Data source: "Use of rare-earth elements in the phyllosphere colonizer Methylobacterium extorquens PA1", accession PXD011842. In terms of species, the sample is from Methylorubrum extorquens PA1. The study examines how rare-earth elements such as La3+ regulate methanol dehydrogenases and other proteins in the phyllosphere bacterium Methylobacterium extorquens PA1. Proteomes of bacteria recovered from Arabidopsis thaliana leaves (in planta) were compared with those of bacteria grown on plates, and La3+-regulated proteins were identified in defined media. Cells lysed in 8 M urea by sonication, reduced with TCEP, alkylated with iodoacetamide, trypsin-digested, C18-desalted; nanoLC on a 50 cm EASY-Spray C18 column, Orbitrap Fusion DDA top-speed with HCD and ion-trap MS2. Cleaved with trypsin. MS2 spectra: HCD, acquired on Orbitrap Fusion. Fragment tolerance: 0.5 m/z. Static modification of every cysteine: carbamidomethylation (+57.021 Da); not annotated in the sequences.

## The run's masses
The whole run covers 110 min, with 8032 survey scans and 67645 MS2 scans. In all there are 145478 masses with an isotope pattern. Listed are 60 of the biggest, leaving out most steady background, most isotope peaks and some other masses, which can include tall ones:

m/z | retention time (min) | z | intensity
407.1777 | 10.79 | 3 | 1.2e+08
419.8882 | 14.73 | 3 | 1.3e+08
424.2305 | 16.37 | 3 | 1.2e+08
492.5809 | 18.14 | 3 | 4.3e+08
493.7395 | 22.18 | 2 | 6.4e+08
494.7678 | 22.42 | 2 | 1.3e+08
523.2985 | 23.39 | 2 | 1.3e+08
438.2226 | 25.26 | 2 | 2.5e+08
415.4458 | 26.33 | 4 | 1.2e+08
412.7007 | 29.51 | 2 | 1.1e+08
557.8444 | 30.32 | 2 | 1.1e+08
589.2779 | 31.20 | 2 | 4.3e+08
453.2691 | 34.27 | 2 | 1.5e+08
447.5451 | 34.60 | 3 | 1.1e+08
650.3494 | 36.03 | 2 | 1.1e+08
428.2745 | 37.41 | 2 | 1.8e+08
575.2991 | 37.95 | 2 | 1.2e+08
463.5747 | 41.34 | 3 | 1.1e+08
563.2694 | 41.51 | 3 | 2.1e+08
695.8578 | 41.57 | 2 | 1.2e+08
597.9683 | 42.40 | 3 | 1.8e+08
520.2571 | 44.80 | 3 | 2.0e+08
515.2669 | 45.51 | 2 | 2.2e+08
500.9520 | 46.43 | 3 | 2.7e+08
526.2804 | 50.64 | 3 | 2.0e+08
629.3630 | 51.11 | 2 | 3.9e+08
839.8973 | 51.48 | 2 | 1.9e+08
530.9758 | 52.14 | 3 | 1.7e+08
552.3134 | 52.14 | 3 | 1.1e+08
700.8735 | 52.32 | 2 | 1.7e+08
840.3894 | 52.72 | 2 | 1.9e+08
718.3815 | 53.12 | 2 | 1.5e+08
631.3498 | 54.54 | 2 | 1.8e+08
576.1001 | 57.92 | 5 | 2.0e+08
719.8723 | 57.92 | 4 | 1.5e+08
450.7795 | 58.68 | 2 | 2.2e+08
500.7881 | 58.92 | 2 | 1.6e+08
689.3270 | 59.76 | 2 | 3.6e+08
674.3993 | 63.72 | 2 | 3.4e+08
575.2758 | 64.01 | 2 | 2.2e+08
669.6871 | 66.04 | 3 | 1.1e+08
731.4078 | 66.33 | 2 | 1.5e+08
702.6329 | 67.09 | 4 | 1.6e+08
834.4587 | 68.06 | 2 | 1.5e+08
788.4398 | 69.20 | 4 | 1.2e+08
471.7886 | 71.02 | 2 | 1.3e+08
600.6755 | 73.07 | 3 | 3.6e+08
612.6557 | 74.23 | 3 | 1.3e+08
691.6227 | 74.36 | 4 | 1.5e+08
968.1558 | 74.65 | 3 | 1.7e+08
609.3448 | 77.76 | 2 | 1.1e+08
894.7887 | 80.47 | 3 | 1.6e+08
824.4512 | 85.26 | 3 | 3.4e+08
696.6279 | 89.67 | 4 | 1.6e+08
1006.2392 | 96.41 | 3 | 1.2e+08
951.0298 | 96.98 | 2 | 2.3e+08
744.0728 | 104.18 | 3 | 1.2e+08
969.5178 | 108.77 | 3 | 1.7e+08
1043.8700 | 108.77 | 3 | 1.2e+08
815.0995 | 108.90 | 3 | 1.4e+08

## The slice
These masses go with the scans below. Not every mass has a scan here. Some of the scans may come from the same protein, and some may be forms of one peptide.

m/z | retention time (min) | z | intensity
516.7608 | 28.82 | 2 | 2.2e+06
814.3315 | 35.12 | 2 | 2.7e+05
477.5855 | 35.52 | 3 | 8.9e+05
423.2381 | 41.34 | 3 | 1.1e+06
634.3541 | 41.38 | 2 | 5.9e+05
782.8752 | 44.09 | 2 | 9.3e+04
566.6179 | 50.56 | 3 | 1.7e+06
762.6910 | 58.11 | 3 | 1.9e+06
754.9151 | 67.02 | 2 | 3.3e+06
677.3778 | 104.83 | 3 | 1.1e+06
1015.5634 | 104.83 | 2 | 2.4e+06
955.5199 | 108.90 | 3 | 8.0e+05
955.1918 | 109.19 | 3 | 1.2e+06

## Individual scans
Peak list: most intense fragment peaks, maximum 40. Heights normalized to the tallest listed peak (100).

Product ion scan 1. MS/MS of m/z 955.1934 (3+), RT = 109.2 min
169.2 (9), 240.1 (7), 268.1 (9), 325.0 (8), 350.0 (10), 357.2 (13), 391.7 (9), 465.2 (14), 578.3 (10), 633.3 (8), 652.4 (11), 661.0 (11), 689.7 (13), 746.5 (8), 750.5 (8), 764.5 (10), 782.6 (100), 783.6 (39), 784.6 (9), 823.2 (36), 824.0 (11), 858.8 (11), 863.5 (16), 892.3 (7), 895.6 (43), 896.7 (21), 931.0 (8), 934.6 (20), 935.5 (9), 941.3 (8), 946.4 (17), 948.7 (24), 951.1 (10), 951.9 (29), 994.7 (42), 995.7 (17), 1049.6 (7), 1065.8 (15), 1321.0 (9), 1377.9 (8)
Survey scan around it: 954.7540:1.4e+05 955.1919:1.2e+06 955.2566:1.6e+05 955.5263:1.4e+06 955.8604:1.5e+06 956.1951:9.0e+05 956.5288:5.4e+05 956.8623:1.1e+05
Best match: AYDLDSVVADVAPAVGPGTAVLPILNGLR, 99%
Source protein: 2-dehydropantoate 2-reductase (panE, A0AAX3W9E3, Methylorubrum extorquens)
Matched peaks:
* 782.6 = y7
* 895.6 = y8
* 994.7 = y9
* 1065.8 = y10
* 1321.0 = y13
* 661.0 = y13++
* 1377.9 = y14
* 689.7 = y14++
* 823.2 = y17++
* 858.8 = y18++
* 578.3 = b5
* 863.5 = b8
* 934.6 = b9
* 1049.6 = b10
* 764.5 = b7 or y7-H2O
* 783.6 = y7 isotope
* 896.7 = y8 isotope
* 935.5 = b9 isotope
* 995.7 = y9 isotope

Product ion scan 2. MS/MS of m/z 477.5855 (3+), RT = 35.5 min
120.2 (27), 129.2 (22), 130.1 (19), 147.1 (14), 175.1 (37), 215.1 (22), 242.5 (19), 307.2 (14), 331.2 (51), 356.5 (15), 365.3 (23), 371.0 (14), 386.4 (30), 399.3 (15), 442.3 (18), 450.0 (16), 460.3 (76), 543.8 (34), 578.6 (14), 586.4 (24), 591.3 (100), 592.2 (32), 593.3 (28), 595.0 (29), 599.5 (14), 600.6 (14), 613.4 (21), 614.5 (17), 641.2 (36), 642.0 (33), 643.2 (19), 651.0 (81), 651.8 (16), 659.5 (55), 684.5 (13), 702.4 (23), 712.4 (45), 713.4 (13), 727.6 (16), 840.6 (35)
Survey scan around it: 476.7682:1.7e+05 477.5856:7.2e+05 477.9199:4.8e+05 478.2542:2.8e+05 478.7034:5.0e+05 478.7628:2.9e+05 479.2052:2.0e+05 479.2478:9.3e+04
Best match: IERIEAQMEGVR, 99%
Source protein: a variant or close relative of 2-dehydropantoate 2-reductase (panE, A0AAX3W9E3, Methylorubrum extorquens)
Matched peaks:
* 175.1 = y1
* 331.2 = y3
* 591.3 = y5
* 595.0 = y10++
* 659.5 = y11++
* 399.3 = b3
* 641.2 = b5
* 712.4 = b6
* 840.6 = b7
* 442.3 = y4-H2O
* 215.1 = a2
* 460.3 = y4 or y8++
* 592.2 = y5 isotope
* 713.4 = b6 isotope

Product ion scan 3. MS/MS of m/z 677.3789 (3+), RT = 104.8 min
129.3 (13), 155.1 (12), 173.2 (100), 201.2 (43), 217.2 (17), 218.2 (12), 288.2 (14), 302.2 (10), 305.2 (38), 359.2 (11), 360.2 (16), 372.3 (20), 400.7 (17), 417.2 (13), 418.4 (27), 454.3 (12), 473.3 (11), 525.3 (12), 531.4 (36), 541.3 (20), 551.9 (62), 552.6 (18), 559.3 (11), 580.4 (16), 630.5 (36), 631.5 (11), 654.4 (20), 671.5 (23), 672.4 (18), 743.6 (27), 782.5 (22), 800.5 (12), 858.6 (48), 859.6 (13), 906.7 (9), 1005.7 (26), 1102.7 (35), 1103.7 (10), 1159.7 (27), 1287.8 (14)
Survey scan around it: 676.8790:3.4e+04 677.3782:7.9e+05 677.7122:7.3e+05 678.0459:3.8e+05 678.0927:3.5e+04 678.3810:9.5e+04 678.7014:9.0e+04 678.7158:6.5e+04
Best match: TVTADALAGAGPFDLVLLSAK, 99%
Source protein: 2-dehydropantoate 2-reductase (panE, A0AAX3W9E3, Methylorubrum extorquens)
Matched peaks:
* 218.2 = y2
* 305.2 = y3
* 418.4 = y4
* 531.4 = y5
* 630.5 = y6
* 743.6 = y7
* 858.6 = y8
* 1005.7 = y9
* 1102.7 = y10
* 551.9 = y10++
* 1159.7 = y11
* 580.4 = y11++
* 201.2 = b2
* 302.2 = b3
* 559.3 = b6
* 800.5 = b9
* 129.3 = y1-H2O
* 288.2 = y3-NH3
* 906.7 = y19-H2O++
* 541.3 = b6-H2O
* 654.4 = b7-H2O
* 782.5 = b9-H2O
* 173.2 = a2
* 372.3 = y7++ or b8++
* 1287.8 = y13 or b14
* 631.5 = y6 isotope
* 859.6 = y8 isotope
* 1103.7 = y10 isotope

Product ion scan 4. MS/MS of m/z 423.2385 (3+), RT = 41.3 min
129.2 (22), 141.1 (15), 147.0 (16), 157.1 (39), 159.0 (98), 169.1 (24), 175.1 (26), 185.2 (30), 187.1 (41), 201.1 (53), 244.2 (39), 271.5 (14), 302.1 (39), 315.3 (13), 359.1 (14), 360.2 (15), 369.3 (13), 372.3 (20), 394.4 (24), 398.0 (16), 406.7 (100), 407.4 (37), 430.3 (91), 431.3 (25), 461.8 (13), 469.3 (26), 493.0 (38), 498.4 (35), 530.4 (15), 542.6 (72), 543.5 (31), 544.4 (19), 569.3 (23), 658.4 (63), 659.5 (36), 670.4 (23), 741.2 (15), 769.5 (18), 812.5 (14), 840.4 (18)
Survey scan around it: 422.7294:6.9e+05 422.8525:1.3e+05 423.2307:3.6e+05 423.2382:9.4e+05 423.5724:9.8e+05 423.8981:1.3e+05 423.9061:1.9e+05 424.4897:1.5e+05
Best match: SPVGDIRIDAPK, 99%
Source protein: 2-dehydropantoate 2-reductase (panE, A0AAX3W9E3, Methylorubrum extorquens)
Matched peaks:
* 147.0 = y1
* 244.2 = y2
* 315.3 = y3
* 430.3 = y4
* 812.5 = y7
* 406.7 = y7++
* 493.0 = y9++
* 542.6 = y10++
* 394.4 = y11+++
* 185.2 = b2
* 569.3 = b6
* 129.2 = y1-H2O
* 398.0 = y7-H2O++
* 157.1 = a2
* 431.3 = y4 isotope

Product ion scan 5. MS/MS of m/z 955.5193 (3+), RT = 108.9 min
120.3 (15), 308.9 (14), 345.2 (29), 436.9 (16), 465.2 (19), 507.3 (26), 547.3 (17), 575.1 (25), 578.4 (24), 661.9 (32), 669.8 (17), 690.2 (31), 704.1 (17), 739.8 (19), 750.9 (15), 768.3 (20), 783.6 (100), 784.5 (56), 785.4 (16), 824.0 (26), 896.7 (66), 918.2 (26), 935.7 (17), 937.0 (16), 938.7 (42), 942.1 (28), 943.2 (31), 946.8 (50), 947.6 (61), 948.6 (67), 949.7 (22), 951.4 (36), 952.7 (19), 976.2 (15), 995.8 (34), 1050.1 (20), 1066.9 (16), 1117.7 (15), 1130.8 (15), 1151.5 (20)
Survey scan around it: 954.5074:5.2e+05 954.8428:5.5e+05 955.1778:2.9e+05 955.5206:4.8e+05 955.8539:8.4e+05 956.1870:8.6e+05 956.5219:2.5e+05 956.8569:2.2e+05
Best match: AYDLDSVVADVAPAVGPGTAVLPILN[Deamidated]GLR, 85%; alternatively anything else, 15%
Source protein: 2-dehydropantoate 2-reductase (panE, A0AAX3W9E3, Methylorubrum extorquens)
Matched peaks:
* 345.2 = y3
* 783.6 = y7
* 896.7 = y8
* 995.8 = y9
* 1066.9 = y10
* 661.9 = y13++
* 690.2 = y14++
* 739.8 = y15++
* 824.0 = y17++
* 578.4 = b5
* 575.1 = b11++
* 935.7 = b20++
* 976.2 = b21-H2O++
* 784.5 = y7 isotope

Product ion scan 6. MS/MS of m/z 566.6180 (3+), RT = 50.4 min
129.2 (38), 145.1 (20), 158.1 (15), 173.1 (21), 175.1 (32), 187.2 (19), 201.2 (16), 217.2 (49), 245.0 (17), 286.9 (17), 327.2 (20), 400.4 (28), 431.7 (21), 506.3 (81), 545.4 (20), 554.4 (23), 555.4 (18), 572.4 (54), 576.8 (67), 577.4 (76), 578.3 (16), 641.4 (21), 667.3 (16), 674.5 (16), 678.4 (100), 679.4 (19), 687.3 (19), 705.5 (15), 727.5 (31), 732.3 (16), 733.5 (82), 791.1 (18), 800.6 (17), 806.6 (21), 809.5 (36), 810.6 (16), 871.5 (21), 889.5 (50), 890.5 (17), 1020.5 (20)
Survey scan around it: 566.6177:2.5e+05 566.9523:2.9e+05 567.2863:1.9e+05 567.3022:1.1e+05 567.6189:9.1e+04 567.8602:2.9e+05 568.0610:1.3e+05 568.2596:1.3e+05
Best match: KMLTAEGSAMTASMLR, 99%
Source protein: 2-dehydropantoate 2-reductase (panE, A0AAX3W9E3, Methylorubrum extorquens)
Matched peaks:
* 175.1 = y1
* 506.3 = y4
* 678.4 = y6
* 809.5 = y7
* 187.2 = b3++
* 545.4 = b5
* 674.5 = b6
* 889.5 = b9
* 1020.5 = b10
* 158.1 = y1-NH3
* 431.7 = y8-H2O++
* 871.5 = b9-H2O
* 577.4 = y5 or y11++
* 679.4 = y6 isotope
* 810.6 = y7 isotope
* 890.5 = b9 isotope

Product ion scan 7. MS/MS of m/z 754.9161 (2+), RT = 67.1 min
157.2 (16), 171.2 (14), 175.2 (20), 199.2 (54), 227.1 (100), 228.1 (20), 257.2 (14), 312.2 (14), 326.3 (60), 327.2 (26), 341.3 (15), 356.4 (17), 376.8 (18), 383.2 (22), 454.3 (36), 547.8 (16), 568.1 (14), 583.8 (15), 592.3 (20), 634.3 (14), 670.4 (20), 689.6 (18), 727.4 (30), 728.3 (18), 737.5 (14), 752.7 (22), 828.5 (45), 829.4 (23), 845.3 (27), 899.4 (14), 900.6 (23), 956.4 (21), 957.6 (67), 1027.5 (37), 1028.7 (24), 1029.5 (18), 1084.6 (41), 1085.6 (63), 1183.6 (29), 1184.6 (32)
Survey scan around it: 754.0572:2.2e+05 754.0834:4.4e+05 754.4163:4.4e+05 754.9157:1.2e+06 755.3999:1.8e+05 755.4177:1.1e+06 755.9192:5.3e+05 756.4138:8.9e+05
Best match: ILVVGAGATGGYFGAR, 99%
Source protein: 2-dehydropantoate 2-reductase (panE, A0AAX3W9E3, Methylorubrum extorquens)
Matched peaks:
* 175.2 = y1
* 670.4 = y6
* 727.4 = y7
* 828.5 = y8
* 899.4 = y9
* 956.4 = y10
* 1027.5 = y11
* 1084.6 = y12
* 1183.6 = y13
* 227.1 = b2
* 326.3 = b3
* 157.2 = y1-H2O
* 689.6 = y15-H2O++
* 199.2 = a2
* 454.3 = a5
* 728.3 = y7 isotope
* 829.4 = y8 isotope
* 1028.7 = y11 isotope

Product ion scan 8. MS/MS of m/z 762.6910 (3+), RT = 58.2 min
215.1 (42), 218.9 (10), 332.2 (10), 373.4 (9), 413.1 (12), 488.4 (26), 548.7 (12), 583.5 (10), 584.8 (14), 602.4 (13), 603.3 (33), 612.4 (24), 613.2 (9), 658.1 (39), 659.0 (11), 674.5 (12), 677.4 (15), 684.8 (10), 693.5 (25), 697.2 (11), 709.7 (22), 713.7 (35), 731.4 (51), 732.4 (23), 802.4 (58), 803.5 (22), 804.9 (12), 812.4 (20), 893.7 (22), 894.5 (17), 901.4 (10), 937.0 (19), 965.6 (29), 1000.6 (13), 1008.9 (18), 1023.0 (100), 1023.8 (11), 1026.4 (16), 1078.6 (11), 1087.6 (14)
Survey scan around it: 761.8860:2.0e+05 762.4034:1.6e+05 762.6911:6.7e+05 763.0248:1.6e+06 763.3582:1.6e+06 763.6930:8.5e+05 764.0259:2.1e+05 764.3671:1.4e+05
Best match: AFIEALHDECQAVAGAN[Deamidated]GNAAR, 85%; alternatively anything else, 15%
Source protein: 2-dehydropantoate 2-reductase (panE, A0AAX3W9E3, Methylorubrum extorquens)
Matched peaks:
* 488.4 = y5
* 603.3 = y6
* 731.4 = y8
* 802.4 = y9
* 901.4 = y10
* 332.2 = b3
* 1026.4 = b9
* 658.1 = b11++
* 693.5 = b12++
* 812.4 = y16-H2O++
* 732.4 = y8 isotope
* 803.5 = y9 isotope

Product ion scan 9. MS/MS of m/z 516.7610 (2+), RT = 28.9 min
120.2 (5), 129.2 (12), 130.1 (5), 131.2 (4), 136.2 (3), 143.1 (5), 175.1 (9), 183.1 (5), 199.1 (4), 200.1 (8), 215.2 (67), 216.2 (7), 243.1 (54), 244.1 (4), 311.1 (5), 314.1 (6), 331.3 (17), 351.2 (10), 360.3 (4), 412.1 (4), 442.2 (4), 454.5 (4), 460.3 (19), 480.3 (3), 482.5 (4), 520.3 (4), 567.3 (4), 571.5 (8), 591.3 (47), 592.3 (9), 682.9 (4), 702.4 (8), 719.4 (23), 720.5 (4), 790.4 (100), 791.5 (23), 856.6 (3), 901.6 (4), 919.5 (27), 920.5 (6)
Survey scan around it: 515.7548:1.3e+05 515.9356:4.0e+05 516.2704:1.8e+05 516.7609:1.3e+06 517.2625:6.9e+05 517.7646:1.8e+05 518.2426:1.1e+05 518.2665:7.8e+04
Compared with scan 2, this peptide measures about 398.23 Da lighter. The peaks in common include scan 2's y1, y3 and y5. Moved by the same mass: scan 2's b5 to 243.1 (b2 here), b6 to 314.1 (b3 here).
Best match: IEAQMEGVR, 99%
Source protein: 2-dehydropantoate 2-reductase (panE, A0AAX3W9E3, Methylorubrum extorquens)
Matched peaks:
* 175.1 = y1
* 331.3 = y3
* 460.3 = y4
* 591.3 = y5
* 719.4 = y6
* 360.3 = y6++
* 790.4 = y7
* 919.5 = y8
* 243.1 = b2
* 314.1 = b3
* 351.2 = y6-H2O++
* 215.2 = a2
* 592.3 = y5 isotope
* 720.5 = y6 isotope
* 791.5 = y7 isotope
* 920.5 = y8 isotope

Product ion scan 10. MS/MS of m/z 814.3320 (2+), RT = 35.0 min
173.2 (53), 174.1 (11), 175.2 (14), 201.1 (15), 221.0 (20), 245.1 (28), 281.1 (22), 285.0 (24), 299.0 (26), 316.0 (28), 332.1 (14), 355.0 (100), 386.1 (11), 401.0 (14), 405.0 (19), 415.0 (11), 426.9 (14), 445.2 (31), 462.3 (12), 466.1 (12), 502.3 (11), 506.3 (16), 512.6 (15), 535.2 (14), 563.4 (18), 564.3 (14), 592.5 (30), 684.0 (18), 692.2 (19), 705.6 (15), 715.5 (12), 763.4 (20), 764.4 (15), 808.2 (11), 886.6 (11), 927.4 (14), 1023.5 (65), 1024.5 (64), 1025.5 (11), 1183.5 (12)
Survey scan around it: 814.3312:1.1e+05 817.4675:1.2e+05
Best match: SIDECPYAEGSEDR, 99%
Source protein: Ribosome modulation factor (TK0001_1187, A0A2N9AKC0, Methylorubrum extorquens)
Matched peaks:
* 175.2 = y1
* 506.3 = y4
* 563.4 = y5
* 692.2 = y6
* 763.4 = y7
* 1023.5 = y9
* 512.6 = y9++
* 1183.5 = y10
* 592.5 = y10++
* 201.1 = b2
* 316.0 = b3
* 445.2 = b4
* 173.2 = a2

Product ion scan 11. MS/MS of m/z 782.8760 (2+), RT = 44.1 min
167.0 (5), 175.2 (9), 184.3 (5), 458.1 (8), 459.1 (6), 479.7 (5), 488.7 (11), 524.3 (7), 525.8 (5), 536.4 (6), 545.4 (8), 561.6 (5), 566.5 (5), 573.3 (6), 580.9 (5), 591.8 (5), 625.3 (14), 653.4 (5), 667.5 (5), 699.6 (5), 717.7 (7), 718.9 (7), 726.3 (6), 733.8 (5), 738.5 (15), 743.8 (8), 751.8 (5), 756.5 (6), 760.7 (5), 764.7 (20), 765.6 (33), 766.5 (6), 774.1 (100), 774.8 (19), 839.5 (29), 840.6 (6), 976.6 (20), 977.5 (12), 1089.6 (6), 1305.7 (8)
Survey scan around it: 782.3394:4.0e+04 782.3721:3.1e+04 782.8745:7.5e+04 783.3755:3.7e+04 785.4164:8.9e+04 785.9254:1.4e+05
Best match: QMTDLHTLTYGER, 99%
Source protein: 2-dehydropantoate 2-reductase (panE, A0AAX3W9E3, Methylorubrum extorquens)
Matched peaks:
* 175.2 = y1
* 524.3 = y4
* 625.3 = y5
* 738.5 = y6
* 839.5 = y7
* 976.6 = y8
* 488.7 = y8++
* 1089.6 = y9
* 545.4 = y9++
* 1305.7 = y11
* 653.4 = y11++
* 718.9 = y12++
* 726.3 = b6
* 536.4 = y9-H2O++
* 458.1 = b4-H2O
* 774.1 = precursor-H2O++
* 774.8 = precursor-NH3++
* 840.6 = y7 isotope
* 977.5 = y8 isotope

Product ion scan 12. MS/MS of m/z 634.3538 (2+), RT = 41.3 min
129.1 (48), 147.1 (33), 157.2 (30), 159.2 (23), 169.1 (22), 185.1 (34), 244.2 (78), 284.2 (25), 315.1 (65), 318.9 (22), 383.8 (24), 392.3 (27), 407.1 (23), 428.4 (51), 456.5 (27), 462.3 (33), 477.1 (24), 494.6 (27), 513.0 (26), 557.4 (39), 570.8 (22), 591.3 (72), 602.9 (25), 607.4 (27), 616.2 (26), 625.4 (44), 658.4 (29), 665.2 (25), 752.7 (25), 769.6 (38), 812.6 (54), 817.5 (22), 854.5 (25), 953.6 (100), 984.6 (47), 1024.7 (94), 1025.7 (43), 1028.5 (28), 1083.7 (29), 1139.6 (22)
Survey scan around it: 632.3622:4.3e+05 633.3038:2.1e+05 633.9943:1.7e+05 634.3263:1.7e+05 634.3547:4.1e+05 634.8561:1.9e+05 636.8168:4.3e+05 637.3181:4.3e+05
The same neutral mass as scan 4, at another charge and at about the same time. The peaks in common include that scan's b2, y1, y2, y3, y7 and y7++.
Best match: SPVGDIRIDAPK, 99%
Source protein: 2-dehydropantoate 2-reductase (panE, A0AAX3W9E3, Methylorubrum extorquens)
Matched peaks:
* 147.1 = y1
* 244.2 = y2
* 315.1 = y3
* 812.6 = y7
* 407.1 = y7++
* 984.6 = y9
* 1083.7 = y10
* 591.3 = y11++
* 185.1 = b2
* 284.2 = b3
* 953.6 = b9
* 1024.7 = b10
* 513.0 = b10++
* 129.1 = y1-H2O
* 157.2 = a2
* 625.4 = precursor-H2O++
* 1025.7 = b10 isotope

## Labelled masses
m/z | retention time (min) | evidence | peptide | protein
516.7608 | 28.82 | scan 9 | IEAQMEGVR | panE
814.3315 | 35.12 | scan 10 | SIDECPYAEGSEDR | Ribosome modulation factor (A0A2N9AKC0)
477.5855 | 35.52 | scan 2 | IERIEAQMEGVR | a variant or close relative of panE
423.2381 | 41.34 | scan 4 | SPVGDIRIDAPK | panE
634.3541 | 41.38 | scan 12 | SPVGDIRIDAPK | panE
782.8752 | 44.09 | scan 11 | QMTDLHTLTYGER | panE
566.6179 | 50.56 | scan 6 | KMLTAEGSAMTASMLR | panE
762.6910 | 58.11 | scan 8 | AFIEALHDECQAVAGAN[Deamidated]GNAAR | panE
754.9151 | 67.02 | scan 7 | ILVVGAGATGGYFGAR | panE
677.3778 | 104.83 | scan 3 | TVTADALAGAGPFDLVLLSAK | panE
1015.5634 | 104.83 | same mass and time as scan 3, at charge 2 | TVTADALAGAGPFDLVLLSAK | panE
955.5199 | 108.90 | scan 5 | AYDLDSVVADVAPAVGPGTAVLPILN[Deamidated]GLR | panE
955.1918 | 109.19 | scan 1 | AYDLDSVVADVAPAVGPGTAVLPILNGLR | panE

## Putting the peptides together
- Scans 1, 2, 3, 4, 5, 6, 7, 8, 9, 11 and 12: 9 peptides of 2-dehydropantoate 2-reductase (panE, A0AAX3W9E3, Methylorubrum extorquens) or of its close relatives.